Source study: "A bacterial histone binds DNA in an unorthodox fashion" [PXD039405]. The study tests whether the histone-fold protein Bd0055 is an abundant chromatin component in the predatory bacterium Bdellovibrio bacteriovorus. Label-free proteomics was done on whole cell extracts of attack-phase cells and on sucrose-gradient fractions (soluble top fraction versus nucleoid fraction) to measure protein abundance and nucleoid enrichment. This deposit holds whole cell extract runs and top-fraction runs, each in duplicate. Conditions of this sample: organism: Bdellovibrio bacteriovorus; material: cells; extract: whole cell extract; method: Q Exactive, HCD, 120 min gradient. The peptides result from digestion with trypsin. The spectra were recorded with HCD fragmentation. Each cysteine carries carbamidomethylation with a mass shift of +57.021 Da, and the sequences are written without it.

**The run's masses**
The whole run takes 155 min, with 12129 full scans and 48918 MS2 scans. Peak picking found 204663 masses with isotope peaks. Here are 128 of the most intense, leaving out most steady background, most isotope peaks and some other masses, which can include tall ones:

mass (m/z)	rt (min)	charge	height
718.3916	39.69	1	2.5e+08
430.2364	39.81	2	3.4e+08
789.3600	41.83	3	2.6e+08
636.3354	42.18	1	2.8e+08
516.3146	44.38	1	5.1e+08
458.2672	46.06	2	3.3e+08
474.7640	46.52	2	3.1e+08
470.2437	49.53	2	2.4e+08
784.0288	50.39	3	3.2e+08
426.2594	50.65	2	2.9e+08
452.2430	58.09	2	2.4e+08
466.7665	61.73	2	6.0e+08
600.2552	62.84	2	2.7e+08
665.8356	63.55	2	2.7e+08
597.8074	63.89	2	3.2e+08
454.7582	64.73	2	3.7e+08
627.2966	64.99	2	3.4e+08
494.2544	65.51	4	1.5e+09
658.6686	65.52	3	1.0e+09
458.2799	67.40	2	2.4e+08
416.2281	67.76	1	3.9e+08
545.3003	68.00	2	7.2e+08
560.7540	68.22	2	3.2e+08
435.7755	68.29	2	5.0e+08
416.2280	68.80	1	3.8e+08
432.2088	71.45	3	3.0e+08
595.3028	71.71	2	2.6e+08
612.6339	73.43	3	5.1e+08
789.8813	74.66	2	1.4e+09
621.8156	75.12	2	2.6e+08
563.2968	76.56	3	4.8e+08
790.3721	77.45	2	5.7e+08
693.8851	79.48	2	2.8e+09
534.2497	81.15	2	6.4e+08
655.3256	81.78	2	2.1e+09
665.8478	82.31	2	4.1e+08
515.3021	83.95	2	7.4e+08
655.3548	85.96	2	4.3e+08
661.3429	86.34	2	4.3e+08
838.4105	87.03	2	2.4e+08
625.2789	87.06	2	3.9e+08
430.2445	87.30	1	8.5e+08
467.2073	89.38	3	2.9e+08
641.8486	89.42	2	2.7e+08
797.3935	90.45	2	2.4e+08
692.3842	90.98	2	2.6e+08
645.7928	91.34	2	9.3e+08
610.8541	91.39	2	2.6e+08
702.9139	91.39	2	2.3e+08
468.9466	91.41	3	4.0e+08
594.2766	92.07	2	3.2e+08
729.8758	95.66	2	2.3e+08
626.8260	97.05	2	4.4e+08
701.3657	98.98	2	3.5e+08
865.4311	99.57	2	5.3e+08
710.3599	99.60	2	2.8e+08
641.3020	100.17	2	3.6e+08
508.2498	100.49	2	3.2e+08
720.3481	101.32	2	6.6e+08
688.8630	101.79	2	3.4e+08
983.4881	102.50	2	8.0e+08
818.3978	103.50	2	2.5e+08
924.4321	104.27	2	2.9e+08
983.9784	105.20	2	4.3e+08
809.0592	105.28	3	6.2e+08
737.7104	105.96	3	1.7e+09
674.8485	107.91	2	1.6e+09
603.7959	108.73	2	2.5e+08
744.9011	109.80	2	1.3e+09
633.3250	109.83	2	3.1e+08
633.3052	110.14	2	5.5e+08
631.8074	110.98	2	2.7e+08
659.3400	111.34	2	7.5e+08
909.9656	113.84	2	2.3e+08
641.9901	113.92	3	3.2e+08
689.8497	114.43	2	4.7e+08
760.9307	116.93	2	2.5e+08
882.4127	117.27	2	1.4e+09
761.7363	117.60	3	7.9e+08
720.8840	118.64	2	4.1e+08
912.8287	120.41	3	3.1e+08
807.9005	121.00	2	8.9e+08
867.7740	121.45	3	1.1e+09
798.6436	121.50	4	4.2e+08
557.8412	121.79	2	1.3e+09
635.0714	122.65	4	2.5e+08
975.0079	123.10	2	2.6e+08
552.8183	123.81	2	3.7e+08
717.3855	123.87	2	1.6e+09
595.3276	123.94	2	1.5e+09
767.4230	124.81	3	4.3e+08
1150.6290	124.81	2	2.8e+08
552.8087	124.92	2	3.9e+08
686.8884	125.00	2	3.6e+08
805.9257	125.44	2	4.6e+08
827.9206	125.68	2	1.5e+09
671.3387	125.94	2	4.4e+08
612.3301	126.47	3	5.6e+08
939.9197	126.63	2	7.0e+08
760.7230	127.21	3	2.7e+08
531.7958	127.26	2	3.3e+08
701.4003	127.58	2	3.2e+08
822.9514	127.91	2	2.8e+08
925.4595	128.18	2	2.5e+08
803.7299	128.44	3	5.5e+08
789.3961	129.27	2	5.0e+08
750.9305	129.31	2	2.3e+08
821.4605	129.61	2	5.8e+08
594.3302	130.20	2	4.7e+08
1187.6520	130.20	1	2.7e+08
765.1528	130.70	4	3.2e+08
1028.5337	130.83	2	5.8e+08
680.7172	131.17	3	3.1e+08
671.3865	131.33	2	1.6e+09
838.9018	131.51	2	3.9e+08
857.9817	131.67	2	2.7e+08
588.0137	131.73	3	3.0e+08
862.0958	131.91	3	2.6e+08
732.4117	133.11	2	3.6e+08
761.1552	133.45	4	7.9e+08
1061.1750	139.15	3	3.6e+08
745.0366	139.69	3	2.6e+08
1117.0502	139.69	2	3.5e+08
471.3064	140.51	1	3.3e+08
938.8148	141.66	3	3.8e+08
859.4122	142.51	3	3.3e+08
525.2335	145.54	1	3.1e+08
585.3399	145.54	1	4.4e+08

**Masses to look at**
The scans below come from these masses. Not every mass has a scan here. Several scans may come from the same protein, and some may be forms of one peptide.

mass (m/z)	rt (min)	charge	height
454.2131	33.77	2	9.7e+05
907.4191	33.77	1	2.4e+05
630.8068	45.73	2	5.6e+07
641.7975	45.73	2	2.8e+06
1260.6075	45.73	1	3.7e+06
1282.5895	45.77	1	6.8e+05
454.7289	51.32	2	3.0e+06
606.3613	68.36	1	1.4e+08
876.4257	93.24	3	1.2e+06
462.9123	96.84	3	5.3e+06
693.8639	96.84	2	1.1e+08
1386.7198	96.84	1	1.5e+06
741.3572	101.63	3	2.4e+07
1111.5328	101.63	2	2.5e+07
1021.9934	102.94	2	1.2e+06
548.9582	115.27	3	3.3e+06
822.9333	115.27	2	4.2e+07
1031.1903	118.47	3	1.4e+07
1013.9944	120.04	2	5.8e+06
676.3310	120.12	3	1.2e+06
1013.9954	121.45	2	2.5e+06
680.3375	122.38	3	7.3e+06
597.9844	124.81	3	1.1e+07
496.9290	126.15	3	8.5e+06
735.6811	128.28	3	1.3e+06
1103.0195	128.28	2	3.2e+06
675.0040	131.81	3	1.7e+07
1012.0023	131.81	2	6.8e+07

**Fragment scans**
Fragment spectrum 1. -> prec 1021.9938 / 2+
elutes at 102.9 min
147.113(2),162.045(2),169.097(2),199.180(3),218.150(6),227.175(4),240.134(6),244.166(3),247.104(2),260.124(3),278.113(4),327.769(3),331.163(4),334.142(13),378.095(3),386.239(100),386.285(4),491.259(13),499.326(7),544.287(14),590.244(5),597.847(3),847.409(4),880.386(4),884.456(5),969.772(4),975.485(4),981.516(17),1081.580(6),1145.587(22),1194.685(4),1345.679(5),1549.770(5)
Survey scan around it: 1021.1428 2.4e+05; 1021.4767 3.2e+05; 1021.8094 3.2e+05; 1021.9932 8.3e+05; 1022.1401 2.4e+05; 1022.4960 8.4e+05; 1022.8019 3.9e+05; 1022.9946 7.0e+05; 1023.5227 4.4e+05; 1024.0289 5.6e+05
Peak annotations: y(1) +K 147.11 | y(2) +A 218.15 | y(4) +PA 386.24 | y(5) +I 499.33 | y(9) 975.49 | y(11) +GI 1145.59 | y(15) 1549.77 | b(3)-H2O 334.14 | b(9)-H2O 880.39 | int(PA) 169.10 | int(PAA) 240.13 | int(STA) 260.12 | int(STAA) 331.16 | int(DDM[Oxidation]) 378.10
Possible peptides:
- YSTAAGM[Oxidation]SIGIDDM[Oxidation]VIPAAK, probability 90%

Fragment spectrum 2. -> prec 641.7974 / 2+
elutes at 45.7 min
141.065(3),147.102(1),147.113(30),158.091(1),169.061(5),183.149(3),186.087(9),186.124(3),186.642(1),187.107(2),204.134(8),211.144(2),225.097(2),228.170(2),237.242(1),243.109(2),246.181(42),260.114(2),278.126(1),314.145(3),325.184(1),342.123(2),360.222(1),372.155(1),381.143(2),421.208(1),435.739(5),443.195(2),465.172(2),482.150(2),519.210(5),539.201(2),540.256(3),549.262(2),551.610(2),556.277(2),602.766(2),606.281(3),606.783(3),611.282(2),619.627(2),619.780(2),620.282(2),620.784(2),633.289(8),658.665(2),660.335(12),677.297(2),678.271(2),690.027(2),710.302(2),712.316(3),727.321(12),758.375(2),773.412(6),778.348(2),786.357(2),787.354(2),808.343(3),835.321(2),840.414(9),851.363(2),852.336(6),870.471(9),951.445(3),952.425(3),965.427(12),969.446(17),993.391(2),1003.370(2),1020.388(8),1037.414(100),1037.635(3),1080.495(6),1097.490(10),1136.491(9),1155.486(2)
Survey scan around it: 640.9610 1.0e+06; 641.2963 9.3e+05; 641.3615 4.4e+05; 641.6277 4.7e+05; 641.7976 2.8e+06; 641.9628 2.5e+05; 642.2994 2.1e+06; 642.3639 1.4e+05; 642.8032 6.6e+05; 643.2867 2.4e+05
Peak annotations: y(1) +K 147.11 | y(2) +V 246.18 | y(6) 727.32 | y(7) +I 840.41 | y(8) +E 969.45 | y(9) +Q 1097.49 | y(9)++ 549.26 | y(10)++ +N 606.28 | b(2) +AN 186.09 | b(3) +Q 314.15 | b(4) +E 443.20 | b(5) +I 556.28 | b(7) +TE[Cation:Na] 808.34 | b(9) +ND 1037.41 | b(10) +V 1136.49 | y(2)-H2O 228.17 | y(6)-NH3 710.30 | y(8)-H2O 951.45 | y(8)-NH3 952.43 | y(9)-NH3 1080.50 | y(9)-H2O++ 540.26 | b(2)-NH3 169.06 | b(9)-NH3 1020.39 | a(2) 158.09 | parent-NH3++ 633.29 | int(NQ) 243.11 | int(TE[Cation:Na]ND) 482.15 | y(10)++ isotope 606.78
Possible peptides:
- ANQEITENDVK + a sodium ion in place of a proton (+21.982 Da) (site open), probability 90%

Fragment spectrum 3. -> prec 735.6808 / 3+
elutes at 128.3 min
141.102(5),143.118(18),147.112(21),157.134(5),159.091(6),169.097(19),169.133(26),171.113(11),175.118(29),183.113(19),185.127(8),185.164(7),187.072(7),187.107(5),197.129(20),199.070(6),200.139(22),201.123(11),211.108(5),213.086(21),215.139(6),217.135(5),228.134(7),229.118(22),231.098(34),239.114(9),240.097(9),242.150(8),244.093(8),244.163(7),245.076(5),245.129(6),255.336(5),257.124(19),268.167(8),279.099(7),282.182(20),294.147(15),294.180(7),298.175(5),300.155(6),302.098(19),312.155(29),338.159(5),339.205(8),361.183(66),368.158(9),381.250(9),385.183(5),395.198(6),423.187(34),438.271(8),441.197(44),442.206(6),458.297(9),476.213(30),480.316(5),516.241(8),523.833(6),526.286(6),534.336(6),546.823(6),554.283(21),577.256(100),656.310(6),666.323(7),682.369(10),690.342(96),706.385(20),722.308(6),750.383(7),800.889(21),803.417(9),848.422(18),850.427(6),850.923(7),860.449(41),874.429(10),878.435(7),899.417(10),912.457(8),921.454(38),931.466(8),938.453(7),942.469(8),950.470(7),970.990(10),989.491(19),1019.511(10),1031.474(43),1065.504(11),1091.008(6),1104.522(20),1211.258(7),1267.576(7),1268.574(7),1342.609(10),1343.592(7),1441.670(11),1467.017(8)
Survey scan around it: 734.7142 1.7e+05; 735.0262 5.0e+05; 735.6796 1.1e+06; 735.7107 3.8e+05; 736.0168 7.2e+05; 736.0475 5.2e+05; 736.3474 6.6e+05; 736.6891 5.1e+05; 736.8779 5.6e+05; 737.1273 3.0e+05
Peak annotations: y(1) +R 175.12 | y(3) +GE 361.18 | y(4) +D 476.21 | y(5) +T 577.26 | y(6) +I 690.34 | y(7) +L 803.42 | y(8) +G 860.45 | y(9) +E 989.49 | y(10) +D 1104.52 | y(11) +Y 1267.58 | b(2) +[Gln->pyro-Glu]-QV 211.11 | b(3) +T 312.16 | b(4) +E 441.20 | b(5) +I 554.28 | b(8) +QQQ 938.45 | b(3)-H2O 294.15 | b(4)-H2O 423.19 | a(2) 183.11 | a(5) 526.29 | int(GL-CO) 143.12 | int(GL) 171.11 | int(EG) 187.07 | int(IT-H2O) 197.13 | int(VT) 201.12 | int(TE-H2O) 213.09 | int(IT) 215.14 | int(TE) 231.10 | int(IQ) 242.15 | int(DE) 245.08 | int(QQ) 257.12 | int(YD) 279.10 | int(EGL) 300.16 | int(DEG) 302.10 | int(QQQ) 385.18 | y(11) isotope 1268.57
Possible peptides:
- [Gln->pyro-Glu]-QVTEIQQQYDEGLITDGER, probability 99%

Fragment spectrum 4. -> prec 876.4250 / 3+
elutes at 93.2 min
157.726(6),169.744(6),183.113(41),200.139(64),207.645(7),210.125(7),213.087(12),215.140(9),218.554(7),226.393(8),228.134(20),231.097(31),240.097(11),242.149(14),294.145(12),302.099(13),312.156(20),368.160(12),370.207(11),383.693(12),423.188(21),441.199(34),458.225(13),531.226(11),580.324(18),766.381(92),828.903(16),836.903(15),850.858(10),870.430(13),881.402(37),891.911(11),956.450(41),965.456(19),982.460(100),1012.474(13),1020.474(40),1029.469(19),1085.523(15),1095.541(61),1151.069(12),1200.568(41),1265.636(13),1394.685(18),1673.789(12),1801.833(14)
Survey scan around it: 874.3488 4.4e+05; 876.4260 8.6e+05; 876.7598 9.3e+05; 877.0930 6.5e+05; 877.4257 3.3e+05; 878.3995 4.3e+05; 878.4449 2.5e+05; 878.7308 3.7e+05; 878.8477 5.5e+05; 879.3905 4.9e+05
Peak annotations: y(4) 580.32 | y(6) +GE 766.38 | y(6)++ 383.69 | y(7) +D 881.40 | y(8) +T 982.46 | y(9) +I 1095.54 | y(11) +GL 1265.64 | y(12) +E 1394.69 | y(14)++ +YD 836.90 | y(18)++ 1085.52 | y(20)++ +TE 1200.57 | b(2) +QV 228.13 | b(4) +TE 458.23 | y(15)-H2O++ 891.91 | y(16)-NH3++ 956.45 | y(17)-NH3++ 1020.47 | b(2)-H2O 210.13 | b(3)-NH3 312.16 | b(4)-NH3 441.20 | a(2) 200.14 | parent-H2O+++ 870.43 | int(TE-H2O) 213.09 | int(IT) 215.14 | int(TE) 231.10 | int(IQ) 242.15 | int(DEG) 302.10 | int(IQQ) 370.21
Possible peptides:
- QVTEIQQQYDEGLITDGERYNK, probability 90%

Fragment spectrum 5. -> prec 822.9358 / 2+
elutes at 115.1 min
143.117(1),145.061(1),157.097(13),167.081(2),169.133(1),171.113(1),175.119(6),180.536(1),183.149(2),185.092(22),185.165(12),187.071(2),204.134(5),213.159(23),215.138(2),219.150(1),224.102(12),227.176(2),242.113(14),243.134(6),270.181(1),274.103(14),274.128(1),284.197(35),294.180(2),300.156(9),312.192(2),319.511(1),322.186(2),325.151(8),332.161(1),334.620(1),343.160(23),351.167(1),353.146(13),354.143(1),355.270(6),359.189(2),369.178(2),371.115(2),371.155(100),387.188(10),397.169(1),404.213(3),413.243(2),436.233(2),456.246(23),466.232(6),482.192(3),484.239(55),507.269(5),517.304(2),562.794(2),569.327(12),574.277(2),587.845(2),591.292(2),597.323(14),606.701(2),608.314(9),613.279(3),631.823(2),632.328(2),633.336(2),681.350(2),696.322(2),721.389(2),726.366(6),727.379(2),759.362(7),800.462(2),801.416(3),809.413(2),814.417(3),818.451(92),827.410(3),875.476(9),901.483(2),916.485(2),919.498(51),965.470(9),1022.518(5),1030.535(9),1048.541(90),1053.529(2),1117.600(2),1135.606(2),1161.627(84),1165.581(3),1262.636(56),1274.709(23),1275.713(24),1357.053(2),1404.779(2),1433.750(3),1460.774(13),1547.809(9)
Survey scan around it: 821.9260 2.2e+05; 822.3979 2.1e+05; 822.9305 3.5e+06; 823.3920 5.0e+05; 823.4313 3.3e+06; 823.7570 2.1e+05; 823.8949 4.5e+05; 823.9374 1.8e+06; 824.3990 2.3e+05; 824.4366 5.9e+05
Peak annotations: y(1) +R 175.12 | y(2) +F 322.19 | y(3) +N 436.23 | y(4) +A 507.27 | y(5) +T 608.31 | y(7) +PI 818.45 | y(8) +T 919.50 | y(9) +E 1048.54 | y(10) +I 1161.63 | y(11) +I 1274.71 | y(13) +GE 1460.77 | y(14) +S 1547.81 | b(2) +PS 185.09 | b(3) +G 242.11 | b(4) +E 371.16 | b(5) +I 484.24 | b(6) +I 597.32 | b(7) +E 726.37 | b(8) +T 827.41 | y(5)-NH3 591.29 | y(8)-H2O 901.48 | y(9)-H2O 1030.54 | b(2)-H2O 167.08 | b(3)-H2O 224.10 | b(4)-H2O 353.15 | b(5)-H2O 466.23 | a(2) 157.10 | a(4) 343.16 | a(5) 456.25 | a(6) 569.33 | parent-NH3++ 814.42 | int(SG) 145.06 | int(GE) 187.07 | int(IT) 215.14 | int(II) 227.18 | int(EI) 243.13 | int(SGE) 274.10 | int(TPI-H2O) 294.18 | int(GEI) 300.16 | int(TPI) 312.19 | int(SGEI) 387.19 | y(11) isotope 1275.71
Possible peptides:
- PSGEIIETPITANFR, probability 99%

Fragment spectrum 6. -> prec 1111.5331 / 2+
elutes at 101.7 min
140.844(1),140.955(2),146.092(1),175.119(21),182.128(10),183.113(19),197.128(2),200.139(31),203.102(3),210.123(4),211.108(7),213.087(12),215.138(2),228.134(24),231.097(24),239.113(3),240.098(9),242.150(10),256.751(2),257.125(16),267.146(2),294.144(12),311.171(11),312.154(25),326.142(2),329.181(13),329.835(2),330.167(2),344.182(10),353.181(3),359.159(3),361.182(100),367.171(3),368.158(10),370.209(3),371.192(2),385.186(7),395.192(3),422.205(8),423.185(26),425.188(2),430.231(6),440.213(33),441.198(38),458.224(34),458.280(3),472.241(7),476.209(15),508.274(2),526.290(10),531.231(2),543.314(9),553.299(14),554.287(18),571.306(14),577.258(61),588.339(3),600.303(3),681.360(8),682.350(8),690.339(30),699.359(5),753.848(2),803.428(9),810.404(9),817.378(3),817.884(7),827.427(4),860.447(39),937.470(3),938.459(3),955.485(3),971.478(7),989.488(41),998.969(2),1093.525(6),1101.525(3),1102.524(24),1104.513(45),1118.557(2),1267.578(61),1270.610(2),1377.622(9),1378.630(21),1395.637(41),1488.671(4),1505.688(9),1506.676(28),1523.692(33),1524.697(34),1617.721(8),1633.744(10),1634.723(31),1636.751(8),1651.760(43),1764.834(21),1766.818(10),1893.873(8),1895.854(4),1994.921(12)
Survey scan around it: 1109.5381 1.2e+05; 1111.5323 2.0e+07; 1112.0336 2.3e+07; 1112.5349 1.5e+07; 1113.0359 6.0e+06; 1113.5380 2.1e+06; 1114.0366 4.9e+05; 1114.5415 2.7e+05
Against scan 3, the neutral mass is about 17.03 Da heavier. Recurring here: scan 3's y(4), y(5), y(6), y(7), y(8), y(9), y(10) and y(11). Shifted by that mass: scan 3's b(2) to 228.13, b(3) to 329.18, b(4) to 458.22, b(5) to 571.31, b(8) to 955.49.
Peak annotations: y(1) +R 175.12 | y(3) +GE 361.18 | y(4) +D 476.21 | y(5) +T 577.26 | y(6) +I 690.34 | y(7) +L 803.43 | y(8) +G 860.45 | y(9) +E 989.49 | y(10) +D 1104.51 | y(11) +Y 1267.58 | y(12) +Q 1395.64 | y(13) +Q 1523.69 | y(14) +Q 1651.76 | y(15) +I 1764.83 | y(16) +E 1893.87 | y(17) +T 1994.92 | b(2) +QV 228.13 | b(3) +T 329.18 | b(4) +E 458.22 | b(5) +I 571.31 | b(6) +Q 699.36 | b(7) +Q 827.43 | b(8) +Q 955.49 | b(9) +Y 1118.56 | y(9)-H2O 971.48 | y(12)-H2O 1377.62 | y(13)-H2O 1505.69 | y(13)-NH3 1506.68 | y(13)-NH3++ 753.85 | y(14)-H2O 1633.74 | y(14)-NH3 1634.72 | y(14)-H2O++ 817.38 | b(2)-H2O 210.12 | b(2)-NH3 211.11 | b(3)-H2O 311.17 | b(3)-NH3 312.15 | b(4)-H2O 440.21 | b(4)-NH3 441.20 | b(5)-H2O 553.30 | b(5)-NH3 554.29 | b(6)-H2O 681.36 | b(7)-NH3 810.40 | b(8)-H2O 937.47 | b(8)-NH3 938.46 | b(9)-NH3 1101.53 | a(2) 200.14 | a(4) 430.23 | a(5) 543.31 | parent-H2O++ 1102.52 | int(IT-H2O) 197.13 | int(TE-CO) 203.10 | int(TE-H2O) 213.09 | int(IT) 215.14 | int(TE) 231.10 | int(IQ) 242.15 | int(QQ) 257.13 | int(VTE) 330.17 | int(TEI) 344.18 | int(EIQ-H2O) 353.18 | int(IQQ) 370.21 | int(EIQ) 371.19 | int(QQQ) 385.19 | int(TEIQ) 472.24 | y(13) isotope 1524.70
Possible peptides:
- QVTEIQQQYDEGLITDGER, probability 99%

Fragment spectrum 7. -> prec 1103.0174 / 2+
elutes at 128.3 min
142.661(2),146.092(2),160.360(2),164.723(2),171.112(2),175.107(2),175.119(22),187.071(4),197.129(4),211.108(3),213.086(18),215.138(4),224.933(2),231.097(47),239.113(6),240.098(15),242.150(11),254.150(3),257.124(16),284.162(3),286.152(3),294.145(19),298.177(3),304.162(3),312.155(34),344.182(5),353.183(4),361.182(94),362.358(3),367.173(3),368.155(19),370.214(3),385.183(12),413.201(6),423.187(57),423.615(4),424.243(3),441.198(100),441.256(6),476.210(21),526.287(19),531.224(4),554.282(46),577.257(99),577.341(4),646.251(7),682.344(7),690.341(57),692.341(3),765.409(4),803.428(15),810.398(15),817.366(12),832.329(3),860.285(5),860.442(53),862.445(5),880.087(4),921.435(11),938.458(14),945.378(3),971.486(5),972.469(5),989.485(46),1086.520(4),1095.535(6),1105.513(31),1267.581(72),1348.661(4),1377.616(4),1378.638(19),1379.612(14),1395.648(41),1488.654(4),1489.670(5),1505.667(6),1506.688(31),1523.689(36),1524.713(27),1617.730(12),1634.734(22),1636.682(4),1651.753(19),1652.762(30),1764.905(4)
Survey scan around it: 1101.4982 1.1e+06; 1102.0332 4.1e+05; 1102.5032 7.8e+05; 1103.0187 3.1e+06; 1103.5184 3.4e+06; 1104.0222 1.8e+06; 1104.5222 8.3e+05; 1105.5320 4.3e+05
The same neutral mass as scan 3, at another charge and at about the same time. Shared peaks include scan 3's y(3), y(4), y(5), y(6), y(7), y(8), y(9) and y(11).
Peak annotations: y(1) +R 175.12 | y(2) +E 304.16 | y(3) +G 361.18 | y(4) +D 476.21 | y(5) +T 577.26 | y(6) +I 690.34 | y(7) +L 803.43 | y(8) +G 860.44 | y(9) +E 989.49 | y(11) +YD 1267.58 | y(12) +Q 1395.65 | y(13) +Q 1523.69 | y(14) +Q 1651.75 | b(2) +[Gln->pyro-Glu]-QV 211.11 | b(3) +T 312.16 | b(4) +E 441.20 | b(5) +I 554.28 | b(6) +Q 682.34 | b(7) +Q 810.40 | b(8) +Q 938.46 | y(2)-H2O 286.15 | y(9)-H2O 971.49 | y(9)-NH3 972.47 | y(12)-H2O 1377.62 | y(14)-NH3 1634.73 | b(3)-H2O 294.15 | b(4)-H2O 423.19 | b(8)-NH3 921.44 | a(3) 284.16 | a(4) 413.20 | a(5) 526.29 | int(GL) 171.11 | int(EG) 187.07 | int(IT-H2O) 197.13 | int(TE-H2O) 213.09 | int(IT) 215.14 | int(TE) 231.10 | int(IQ) 242.15 | int(QQ) 257.12 | int(TEI) 344.18 | int(QQQ) 385.18 | y(14) isotope 1652.76
Possible peptides:
- [Gln->pyro-Glu]-QVTEIQQQYDEGLITDGER, probability 99%

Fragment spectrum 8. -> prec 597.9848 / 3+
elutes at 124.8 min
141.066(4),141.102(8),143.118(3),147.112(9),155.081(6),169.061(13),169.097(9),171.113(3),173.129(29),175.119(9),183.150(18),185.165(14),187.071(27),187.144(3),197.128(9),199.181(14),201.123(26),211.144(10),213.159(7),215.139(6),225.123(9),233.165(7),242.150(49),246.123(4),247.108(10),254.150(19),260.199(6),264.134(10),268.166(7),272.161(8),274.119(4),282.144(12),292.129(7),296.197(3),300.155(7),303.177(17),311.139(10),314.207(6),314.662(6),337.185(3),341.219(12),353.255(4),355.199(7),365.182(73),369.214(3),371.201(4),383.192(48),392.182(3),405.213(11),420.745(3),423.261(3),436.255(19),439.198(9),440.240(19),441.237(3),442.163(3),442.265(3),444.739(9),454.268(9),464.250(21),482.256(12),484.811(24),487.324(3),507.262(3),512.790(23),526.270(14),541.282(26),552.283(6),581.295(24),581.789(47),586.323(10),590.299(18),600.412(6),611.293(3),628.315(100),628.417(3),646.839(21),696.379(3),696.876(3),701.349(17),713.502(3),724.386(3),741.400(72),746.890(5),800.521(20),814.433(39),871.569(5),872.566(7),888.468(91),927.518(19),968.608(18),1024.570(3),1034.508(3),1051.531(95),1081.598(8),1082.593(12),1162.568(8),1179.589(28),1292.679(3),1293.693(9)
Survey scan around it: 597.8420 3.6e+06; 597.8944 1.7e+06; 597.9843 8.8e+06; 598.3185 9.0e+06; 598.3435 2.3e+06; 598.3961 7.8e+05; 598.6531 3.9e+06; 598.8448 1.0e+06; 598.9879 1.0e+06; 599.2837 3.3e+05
Peak annotations: y(1) +R 175.12 | y(3) +GA 303.18 | y(4) +H 440.24 | y(5) +T 541.28 | y(6) +S 628.32 | y(6)++ 314.66 | y(7)++ +I 371.20 | y(8) +F 888.47 | y(8)++ 444.74 | y(9)++ +Y 526.27 | y(10) +Q 1179.59 | y(10)++ 590.30 | y(11) +I 1292.68 | y(11)++ 646.84 | y(12)++ +V 696.38 | y(13)++ +T 746.89 | b(2) +EG 187.07 | b(3) +L 300.16 | b(9) 1051.53 | y(6)-NH3 611.29 | y(10)-NH3 1162.57 | y(10)-H2O++ 581.30 | y(10)-NH3++ 581.79 | b(2)-H2O 169.06 | b(3)-H2O 282.14 | b(4)-H2O 383.19 | b(5)-H2O 482.26 | b(7)-NH3 724.39 | b(9)-NH3 1034.51 | a(3) 272.16 | int(GL-CO) 143.12 | int(GL) 171.11 | int(TV-CO) 173.13 | int(VI-CO) 185.17 | int(LT-CO) 187.14 | int(LT-H2O) 197.13 | int(TV) 201.12 | int(VI) 213.16 | int(LT) 215.14 | int(IQ) 242.15 | int(QY-CO) 264.13 | int(QY) 292.13 | int(LTV-H2O) 296.20 | int(YF) 311.14 | int(LTV) 314.21 | int(VIQ) 341.22 | int(IQY) 405.21 | int(QYF) 439.20 | int(TVIQ) 442.27 | int(IQYF) 552.28 | y(12)++ isotope 696.88
Possible peptides:
- EGLTVIQYFISTHGAR, probability 99%

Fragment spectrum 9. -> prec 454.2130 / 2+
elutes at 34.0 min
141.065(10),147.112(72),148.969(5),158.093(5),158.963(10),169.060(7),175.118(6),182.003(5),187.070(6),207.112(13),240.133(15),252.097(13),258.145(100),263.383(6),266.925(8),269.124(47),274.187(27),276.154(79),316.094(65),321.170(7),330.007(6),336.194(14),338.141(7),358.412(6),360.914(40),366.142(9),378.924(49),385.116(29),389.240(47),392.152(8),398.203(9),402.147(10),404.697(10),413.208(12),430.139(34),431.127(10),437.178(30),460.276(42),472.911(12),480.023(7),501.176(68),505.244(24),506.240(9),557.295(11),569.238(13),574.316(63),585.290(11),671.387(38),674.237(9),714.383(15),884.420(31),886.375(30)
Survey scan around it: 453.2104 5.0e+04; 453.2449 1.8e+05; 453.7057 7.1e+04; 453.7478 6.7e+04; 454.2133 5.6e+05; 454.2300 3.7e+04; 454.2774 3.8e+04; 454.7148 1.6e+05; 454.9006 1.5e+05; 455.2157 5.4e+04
Peak annotations: y(1) +K 147.11 | y(2) +E 276.15 | y(3) +I 389.24 | y(4) +A 460.28 | y(5) +N 574.32 | b(2) +EG 187.07 | y(2)-H2O 258.15 | y(5)-NH3 557.30 | b(2)-H2O 169.06 | b(3)-H2O 316.09 | b(4)-H2O 430.14 | b(4)-NH3 431.13 | b(5)-H2O 501.18
Possible peptides:
- EGM[Oxidation]NAIEK, probability 99%

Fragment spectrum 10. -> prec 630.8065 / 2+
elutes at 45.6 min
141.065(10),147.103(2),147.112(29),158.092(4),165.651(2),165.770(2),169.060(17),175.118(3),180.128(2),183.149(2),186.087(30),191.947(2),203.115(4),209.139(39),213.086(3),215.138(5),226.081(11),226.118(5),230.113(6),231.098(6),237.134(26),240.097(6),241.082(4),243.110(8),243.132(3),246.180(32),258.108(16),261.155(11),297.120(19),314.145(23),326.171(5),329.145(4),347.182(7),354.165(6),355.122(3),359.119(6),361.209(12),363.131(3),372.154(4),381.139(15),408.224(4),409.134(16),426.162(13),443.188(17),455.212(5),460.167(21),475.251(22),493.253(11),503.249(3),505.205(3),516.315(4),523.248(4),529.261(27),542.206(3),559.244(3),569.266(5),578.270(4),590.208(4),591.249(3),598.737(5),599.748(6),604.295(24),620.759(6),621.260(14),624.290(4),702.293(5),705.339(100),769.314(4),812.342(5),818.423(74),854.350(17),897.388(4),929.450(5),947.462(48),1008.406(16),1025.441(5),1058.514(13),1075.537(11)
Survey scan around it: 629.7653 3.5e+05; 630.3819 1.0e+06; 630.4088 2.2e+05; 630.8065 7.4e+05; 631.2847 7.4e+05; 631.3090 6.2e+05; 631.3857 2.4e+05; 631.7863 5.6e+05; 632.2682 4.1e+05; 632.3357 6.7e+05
Relative to scan 2, the neutral mass is about 21.98 Da lighter. Shared peaks include that scan's b(2), b(3), b(4), y(1) and y(2). Shifted by that mass: scan 2's y(6) to 705.34, y(7) to 818.42, y(8) to 947.46.
Peak annotations: y(1) +K 147.11 | y(2) +V 246.18 | y(3) +D 361.21 | y(4) +N 475.25 | y(5) +E 604.30 | y(6) +T 705.34 | y(7) +I 818.42 | y(8) +E 947.46 | y(9) +Q 1075.54 | b(2) +AN 186.09 | b(3) +Q 314.15 | b(4) +E 443.19 | y(8)-H2O 929.45 | y(9)-NH3 1058.51 | y(9)-H2O++ 529.26 | b(2)-NH3 169.06 | b(3)-NH3 297.12 | b(4)-NH3 426.16 | a(2) 158.09 | int(TE-H2O) 213.09 | int(IT) 215.14 | int(QE-CO) 230.11 | int(TE) 231.10 | int(QE-H2O) 240.10 | int(NQ) 243.11 | int(EI) 243.13 | int(QE) 258.11 | int(NDV) 329.15 | int(END) 359.12 | int(TEND) 460.17
Possible peptides:
- ANQEITENDVK, probability 99%
Probably co-isolated: HVQQMDDFNK/2 at m/z 631.28, with b(2) 237.13 | y(2) 261.16 | y(3) 408.22 | b(4) 493.25 | y(4) 523.25 | b(5) 624.29 | y(6) 769.31 | b(7) 854.35 | y(8) 1025.44

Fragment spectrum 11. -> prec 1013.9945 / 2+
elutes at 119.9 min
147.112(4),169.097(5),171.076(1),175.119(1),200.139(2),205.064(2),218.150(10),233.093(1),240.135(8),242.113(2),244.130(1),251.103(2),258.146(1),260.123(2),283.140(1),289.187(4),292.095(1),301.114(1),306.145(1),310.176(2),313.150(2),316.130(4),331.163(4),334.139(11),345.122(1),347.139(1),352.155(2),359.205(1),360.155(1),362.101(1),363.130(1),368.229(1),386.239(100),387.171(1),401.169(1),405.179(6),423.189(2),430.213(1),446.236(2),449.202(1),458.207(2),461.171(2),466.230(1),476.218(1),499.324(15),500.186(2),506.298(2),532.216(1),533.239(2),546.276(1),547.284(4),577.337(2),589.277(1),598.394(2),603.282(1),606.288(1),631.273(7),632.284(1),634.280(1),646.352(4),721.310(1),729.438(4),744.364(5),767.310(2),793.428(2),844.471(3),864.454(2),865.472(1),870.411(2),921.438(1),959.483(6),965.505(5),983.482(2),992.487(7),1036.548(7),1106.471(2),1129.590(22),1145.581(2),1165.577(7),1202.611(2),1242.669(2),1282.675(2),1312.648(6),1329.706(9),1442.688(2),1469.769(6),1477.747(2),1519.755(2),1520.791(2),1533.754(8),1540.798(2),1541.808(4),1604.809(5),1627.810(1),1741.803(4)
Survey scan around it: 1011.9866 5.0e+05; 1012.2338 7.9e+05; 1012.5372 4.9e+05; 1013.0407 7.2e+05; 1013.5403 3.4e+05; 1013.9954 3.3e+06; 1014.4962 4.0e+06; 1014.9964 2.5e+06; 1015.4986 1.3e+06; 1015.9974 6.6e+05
Against scan 1, this peptide measures about 16.00 Da lighter. The peaks in common include that scan's y(1), y(2), y(4) and y(5). Shifted by that mass: scan 1's y(9) to 959.48, y(11) to 1129.59, y(15) to 1533.75.
Peak annotations: y(1) +K 147.11 | y(2) +A 218.15 | y(3) +A 289.19 | y(4) +P 386.24 | y(5) +I 499.32 | y(6) +V 598.39 | y(7) +M 729.44 | y(8) +D 844.47 | y(9) +D 959.48 | y(11) +GI 1129.59 | y(12) +I 1242.67 | y(13) +S 1329.71 | y(15) +GM[Oxidation] 1533.75 | y(16) +A 1604.81 | b(2) +YS 251.10 | b(3) +T 352.16 | b(4) +A 423.19 | y(2)-H2O 200.14 | y(4)-H2O 368.23 | y(15)-CH4SO 1469.77 | y(16)-CH4SO 1540.80 | b(2)-H2O 233.09 | b(3)-H2O 334.14 | b(4)-H2O 405.18 | b(5)-H2O 476.22 | b(6)-H2O 533.24 | b(7)-CH4SO 634.28 | b(8)-CH4SO 721.31 | b(8)-H2O 767.31 | int(PA) 169.10 | int(GM[Oxidation]) 205.06 | int(PAA) 240.14 | int(STA-H2O) 242.11 | int(TAA) 244.13 | int(SIG) 258.15 | int(STA) 260.12 | int(GM[Oxidation]S) 292.10 | int(STAA) 331.16 | int(AAGM[Oxidation]) 347.14 | int(DDM) 362.10 | int(GIDD) 401.17 | int(DDMV) 461.17
Possible peptides:
- YSTAAGM[Oxidation]SIGIDDMVIPAAK, probability 99%

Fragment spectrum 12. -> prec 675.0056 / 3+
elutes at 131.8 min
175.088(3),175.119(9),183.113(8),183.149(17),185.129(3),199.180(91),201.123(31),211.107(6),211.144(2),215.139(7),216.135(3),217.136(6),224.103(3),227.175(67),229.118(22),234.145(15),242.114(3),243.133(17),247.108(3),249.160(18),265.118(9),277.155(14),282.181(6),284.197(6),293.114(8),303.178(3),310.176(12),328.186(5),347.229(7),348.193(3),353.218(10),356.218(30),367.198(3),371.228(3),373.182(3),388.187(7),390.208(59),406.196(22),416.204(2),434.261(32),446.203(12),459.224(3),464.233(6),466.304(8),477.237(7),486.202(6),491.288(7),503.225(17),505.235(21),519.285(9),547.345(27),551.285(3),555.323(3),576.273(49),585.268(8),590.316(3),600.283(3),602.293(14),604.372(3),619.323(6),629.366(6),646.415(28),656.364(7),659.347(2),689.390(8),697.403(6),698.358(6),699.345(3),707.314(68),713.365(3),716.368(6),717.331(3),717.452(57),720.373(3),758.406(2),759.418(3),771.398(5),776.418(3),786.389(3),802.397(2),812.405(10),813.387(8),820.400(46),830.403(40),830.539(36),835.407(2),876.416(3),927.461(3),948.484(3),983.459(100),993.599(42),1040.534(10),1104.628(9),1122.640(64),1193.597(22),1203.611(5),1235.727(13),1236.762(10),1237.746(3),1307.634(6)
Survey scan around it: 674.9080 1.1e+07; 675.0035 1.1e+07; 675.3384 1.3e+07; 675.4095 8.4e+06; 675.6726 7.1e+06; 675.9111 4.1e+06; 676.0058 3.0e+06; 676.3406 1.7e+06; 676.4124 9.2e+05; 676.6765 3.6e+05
Peak annotations: y(1) +R 175.12 | y(3) +GA 303.18 | y(4) +S 390.21 | y(5) +D 505.24 | y(6) +A 576.27 | y(7) +M 707.31 | y(8) +I 820.40 | y(9) +Y 983.46 | y(11) +PI 1193.60 | y(12) +N 1307.63 | b(2) +EV 229.12 | b(3) +V 328.19 | b(7) 716.37 | b(8) +N 830.40 | b(9) +P 927.46 | b(10) +I 1040.53 | b(11) +Y 1203.61 | y(4)-NH3 373.18 | y(8)-H2O 802.40 | b(2)-H2O 211.11 | b(3)-H2O 310.18 | b(4)-H2O 367.20 | b(6)-H2O 551.29 | b(7)-H2O 698.36 | b(8)-NH3 813.39 | a(2) 201.12 | int(GPS-H2O) 224.10 | int(GPS) 242.11 | int(VVGP) 353.22 | int(PSFN) 446.20
Possible peptides:
- EVVGPSFNPIYIMADSGAR, probability 99%
Probably co-isolated: ILEYLAVLSISK/2 at m/z 674.91, with b(2) 227.18 | y(2) 234.15 | y(3) 347.23 | b(3) 356.22 | y(4) 434.26 | y(5) 547.35 | y(6) 646.42 | y(7) 717.45 | y(8) 830.54 | y(9) 993.60 | y(10) 1122.64 | y(11) 1235.73

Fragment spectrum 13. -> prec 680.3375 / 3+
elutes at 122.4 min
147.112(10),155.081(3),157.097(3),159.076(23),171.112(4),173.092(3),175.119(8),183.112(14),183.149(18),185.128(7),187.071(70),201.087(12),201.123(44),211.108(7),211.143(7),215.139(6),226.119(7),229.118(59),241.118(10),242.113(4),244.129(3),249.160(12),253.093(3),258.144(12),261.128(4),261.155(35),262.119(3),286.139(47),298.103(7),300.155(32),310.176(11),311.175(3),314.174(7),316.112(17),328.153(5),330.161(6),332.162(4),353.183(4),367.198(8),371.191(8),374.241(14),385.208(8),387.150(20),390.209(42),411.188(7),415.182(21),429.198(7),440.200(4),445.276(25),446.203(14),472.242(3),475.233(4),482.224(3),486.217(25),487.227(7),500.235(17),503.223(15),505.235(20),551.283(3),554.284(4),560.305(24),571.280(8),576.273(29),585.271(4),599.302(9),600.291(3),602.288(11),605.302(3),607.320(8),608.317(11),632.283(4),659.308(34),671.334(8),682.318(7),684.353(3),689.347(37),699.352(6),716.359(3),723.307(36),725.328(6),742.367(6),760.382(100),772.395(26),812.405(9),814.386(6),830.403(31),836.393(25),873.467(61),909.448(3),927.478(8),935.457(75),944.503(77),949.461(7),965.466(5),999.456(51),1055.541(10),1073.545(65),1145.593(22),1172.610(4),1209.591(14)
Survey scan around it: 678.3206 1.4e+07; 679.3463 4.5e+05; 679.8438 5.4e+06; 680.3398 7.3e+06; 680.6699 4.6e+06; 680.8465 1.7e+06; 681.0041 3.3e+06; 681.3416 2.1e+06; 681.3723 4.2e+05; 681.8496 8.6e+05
Relative to scan 12, this peptide measures about 16.00 Da heavier. Recurring here: that scan's b(2), b(7), b(8), y(1), y(4), y(5) and y(6). Shifted by that mass: scan 12's y(7) to 723.31, y(8) to 836.39, y(9) to 999.46, y(11) to 1209.59.
Peak annotations: y(1) +R 175.12 | y(4) +SGA 390.21 | y(5) +D 505.24 | y(6) +A 576.27 | y(7) +M[Oxidation] 723.31 | y(8) +I 836.39 | y(9) +Y 999.46 | y(9)++ 500.24 | y(11) +PI 1209.59 | y(11)++ 605.30 | b(2) +EV 229.12 | b(4) +VG 385.21 | b(7) +PSF 716.36 | b(8) +N 830.40 | y(5)-H2O 487.23 | y(7)-CH4SO 659.31 | y(8)-CH4SO 772.40 | y(9)-CH4SO 935.46 | y(11)-CH4SO 1145.59 | b(2)-H2O 211.11 | b(3)-H2O 310.18 | b(4)-H2O 367.20 | b(6)-H2O 551.28 | b(9)-H2O 909.45 | a(2) 201.12 | int(GPS) 242.11 | int(PSF) 332.16 | int(PSFN) 446.20
Possible peptides:
- EVVGPSFNPIYIM[Oxidation]ADSGAR, probability 99%
Probably co-isolated: DAVEALAEDALNK/2 at m/z 679.84, with y(1) 147.11 | b(2) 187.07 | y(2) 261.16 | b(3) 286.14 | y(3) 374.24 | b(4) 415.18 | y(4) 445.28 | b(5) 486.22 | y(5) 560.31 | b(6) 599.30 | y(6) 689.35 | y(7) 760.38 | y(8) 873.47 | y(9) 944.50 | y(10) 1073.55 | y(11) 1172.61

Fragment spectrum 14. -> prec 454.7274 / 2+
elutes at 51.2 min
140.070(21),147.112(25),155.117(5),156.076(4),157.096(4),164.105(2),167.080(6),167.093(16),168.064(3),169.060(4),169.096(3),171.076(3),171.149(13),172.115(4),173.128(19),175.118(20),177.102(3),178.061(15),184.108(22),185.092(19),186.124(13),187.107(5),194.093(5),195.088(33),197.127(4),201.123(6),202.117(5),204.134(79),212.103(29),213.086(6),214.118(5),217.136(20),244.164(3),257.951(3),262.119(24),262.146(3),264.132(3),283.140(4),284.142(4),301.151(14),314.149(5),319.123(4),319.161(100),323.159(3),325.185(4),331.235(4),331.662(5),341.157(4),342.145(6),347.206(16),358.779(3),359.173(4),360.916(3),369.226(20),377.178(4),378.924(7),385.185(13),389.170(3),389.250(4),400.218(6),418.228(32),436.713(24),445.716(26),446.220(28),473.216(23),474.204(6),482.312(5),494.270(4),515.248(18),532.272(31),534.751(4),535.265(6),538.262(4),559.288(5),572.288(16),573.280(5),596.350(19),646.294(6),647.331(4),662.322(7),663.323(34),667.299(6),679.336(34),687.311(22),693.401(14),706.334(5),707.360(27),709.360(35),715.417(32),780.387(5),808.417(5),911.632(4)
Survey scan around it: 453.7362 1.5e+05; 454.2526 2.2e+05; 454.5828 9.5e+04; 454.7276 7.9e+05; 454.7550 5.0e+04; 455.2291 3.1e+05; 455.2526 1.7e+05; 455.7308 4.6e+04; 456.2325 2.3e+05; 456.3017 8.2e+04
Peak annotations: y(1) +K 147.11 | y(2) +G 204.13 | y(3) +N[Deamidated] 319.16 | y(4) +V 418.23 | y(5) +N 532.27 | y(6) +F 679.34 | y(7) +T 780.39 | b(3) +QTF 377.18 | y(2)-H2O 186.12 | y(2)-NH3 187.11 | y(3)-H2O 301.15 | y(4)-H2O 400.22 | y(5)-NH3 515.25 | y(6)-NH3++ 331.66 | b(2)-H2O 212.10 | b(2)-NH3 213.09 | b(3)-H2O 359.17 | b(4)-H2O 473.22 | b(5)-H2O 572.29 | b(6)-H2O 687.31 | a(2) 202.12 | parent-H2O++ 445.72 | int(NV) 214.12 | int(FN) 262.12 | parent-H2O++ isotope 446.22
Possible peptides:
- QTFNVN[Deamidated]GK, probability 99%

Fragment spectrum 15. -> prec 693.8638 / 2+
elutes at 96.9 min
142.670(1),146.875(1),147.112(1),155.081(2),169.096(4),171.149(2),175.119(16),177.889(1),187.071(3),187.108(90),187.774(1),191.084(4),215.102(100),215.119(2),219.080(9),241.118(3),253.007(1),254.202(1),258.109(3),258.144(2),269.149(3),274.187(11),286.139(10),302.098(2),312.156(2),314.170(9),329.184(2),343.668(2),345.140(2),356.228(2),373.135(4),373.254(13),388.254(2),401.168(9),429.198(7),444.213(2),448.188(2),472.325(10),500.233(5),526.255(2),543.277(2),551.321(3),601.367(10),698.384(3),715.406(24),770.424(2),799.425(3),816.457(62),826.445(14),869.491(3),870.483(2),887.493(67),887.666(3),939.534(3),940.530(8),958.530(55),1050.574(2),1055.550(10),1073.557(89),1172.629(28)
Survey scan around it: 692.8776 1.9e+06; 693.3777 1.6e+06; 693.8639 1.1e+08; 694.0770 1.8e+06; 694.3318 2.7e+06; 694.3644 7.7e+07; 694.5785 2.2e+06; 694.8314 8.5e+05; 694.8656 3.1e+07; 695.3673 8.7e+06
Peak annotations: y(1) +R 175.12 | y(2) +V 274.19 | y(3) +V 373.25 | y(4) +V 472.33 | y(5) +E 601.37 | y(6) +N 715.41 | y(7) +T 816.46 | y(8) +A 887.49 | y(9) +A 958.53 | y(10) +D 1073.56 | y(11) +V 1172.63 | b(2) +DV 215.10 | b(3) +V 314.17 | b(4) +D 429.20 | b(5) +A 500.23 | y(3)-NH3 356.23 | y(6)-NH3 698.38 | y(7)-NH3 799.43 | y(8)-H2O 869.49 | y(9)-H2O 940.53 | y(10)-H2O 1055.55 | a(2) 187.11 | int(DA) 187.07 | int(DAA) 258.11 | int(VDA) 286.14 | int(TNE) 345.14
Possible peptides:
- DVVDAATNEVVVR, probability 99%

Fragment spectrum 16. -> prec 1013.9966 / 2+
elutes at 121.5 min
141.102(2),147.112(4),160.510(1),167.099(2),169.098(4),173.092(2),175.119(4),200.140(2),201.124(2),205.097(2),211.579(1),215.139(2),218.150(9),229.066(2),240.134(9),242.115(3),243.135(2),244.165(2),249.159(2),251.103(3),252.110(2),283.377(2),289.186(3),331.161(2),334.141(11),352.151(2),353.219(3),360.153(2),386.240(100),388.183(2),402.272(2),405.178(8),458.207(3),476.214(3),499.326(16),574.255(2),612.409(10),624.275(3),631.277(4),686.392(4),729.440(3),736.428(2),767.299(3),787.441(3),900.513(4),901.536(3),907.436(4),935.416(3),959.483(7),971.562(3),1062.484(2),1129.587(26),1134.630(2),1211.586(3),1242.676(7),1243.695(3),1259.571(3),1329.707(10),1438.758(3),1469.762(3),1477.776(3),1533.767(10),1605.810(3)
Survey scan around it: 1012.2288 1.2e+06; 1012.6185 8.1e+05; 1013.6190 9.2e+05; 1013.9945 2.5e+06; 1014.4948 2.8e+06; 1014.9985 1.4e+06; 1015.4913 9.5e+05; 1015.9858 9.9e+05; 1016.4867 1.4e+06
Same precursor as scan 11, but 2 min later. Shared peaks include that scan's y(4), y(5), y(7), y(9), y(11), y(12), y(13) and y(15).
Peak annotations: y(1) +K 147.11 | y(2) +A 218.15 | y(3) +A 289.19 | y(4) +P 386.24 | y(5) +I 499.33 | y(7) +MV 729.44 | y(9) +DD 959.48 | y(11) +GI 1129.59 | y(12) +I 1242.68 | y(13) +S 1329.71 | y(15) +GM[Oxidation] 1533.77 | b(2) +YS 251.10 | b(3) +T 352.15 | y(2)-H2O 200.14 | y(2)-NH3 201.12 | y(15)-CH4SO 1469.76 | b(3)-H2O 334.14 | b(4)-H2O 405.18 | b(5)-H2O 476.21 | b(8)-H2O 767.30 | int(PA-CO) 141.10 | int(PA) 169.10 | int(TA) 173.09 | int(PAA) 240.13 | int(STAA) 331.16 | int(IPAA) 353.22
Possible peptides:
- YSTAAGM[Oxidation]SIGIDDMVIPAAK, probability 99%

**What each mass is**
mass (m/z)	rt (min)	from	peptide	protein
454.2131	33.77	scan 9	EGM[Oxidation]NAIEK	rpoC
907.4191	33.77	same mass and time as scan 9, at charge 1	EGM[Oxidation]NAIEK	rpoC
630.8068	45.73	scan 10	ANQEITENDVK	rpoC
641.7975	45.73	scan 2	ANQEITENDVK with a sodium ion in place of a proton (+21.982 Da) (unlocalised)	rpoC
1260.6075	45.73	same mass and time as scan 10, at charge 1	ANQEITENDVK	rpoC
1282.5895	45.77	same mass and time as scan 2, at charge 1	ANQEITENDVK with a sodium ion in place of a proton (+21.982 Da); the site is not settled	rpoC
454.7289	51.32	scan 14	QTFNVN[Deamidated]GK	rpoC
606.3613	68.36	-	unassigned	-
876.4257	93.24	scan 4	QVTEIQQQYDEGLITDGERYNK	rpoC
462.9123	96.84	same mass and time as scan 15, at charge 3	DVVDAATNEVVVR	rpoC
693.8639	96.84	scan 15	DVVDAATNEVVVR	rpoC
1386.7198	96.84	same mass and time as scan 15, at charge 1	DVVDAATNEVVVR	rpoC
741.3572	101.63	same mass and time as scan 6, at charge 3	QVTEIQQQYDEGLITDGER	rpoC
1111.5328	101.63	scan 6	QVTEIQQQYDEGLITDGER	rpoC
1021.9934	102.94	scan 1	YSTAAGM[Oxidation]SIGIDDM[Oxidation]VIPAAK	rpoC
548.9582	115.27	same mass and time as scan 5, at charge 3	PSGEIIETPITANFR	rpoC
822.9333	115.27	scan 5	PSGEIIETPITANFR	rpoC
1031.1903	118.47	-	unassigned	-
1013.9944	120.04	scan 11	YSTAAGM[Oxidation]SIGIDDMVIPAAK	rpoC
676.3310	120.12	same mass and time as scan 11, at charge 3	YSTAAGM[Oxidation]SIGIDDMVIPAAK	rpoC
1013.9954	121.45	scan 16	YSTAAGM[Oxidation]SIGIDDMVIPAAK	rpoC
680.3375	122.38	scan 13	EVVGPSFNPIYIM[Oxidation]ADSGAR	rpoC
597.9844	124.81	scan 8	EGLTVIQYFISTHGAR	rpoC
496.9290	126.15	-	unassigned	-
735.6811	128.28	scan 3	[Gln->pyro-Glu]-QVTEIQQQYDEGLITDGER	rpoC
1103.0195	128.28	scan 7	[Gln->pyro-Glu]-QVTEIQQQYDEGLITDGER	rpoC
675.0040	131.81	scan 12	EVVGPSFNPIYIMADSGAR	rpoC
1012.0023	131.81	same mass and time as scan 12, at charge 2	EVVGPSFNPIYIMADSGAR	rpoC

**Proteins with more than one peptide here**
- Scans 1, 2, 3, 4, 5, 6, 7, 8, 9, 10, 11, 12, 13, 14, 15 and 16: 10 peptides of DNA-directed RNA polymerase subunit beta' (rpoC, Q6MJ10). These scans cover residues 618-637, 647-668, 683-717, 736-766 and 833-856 of its 1375 residues.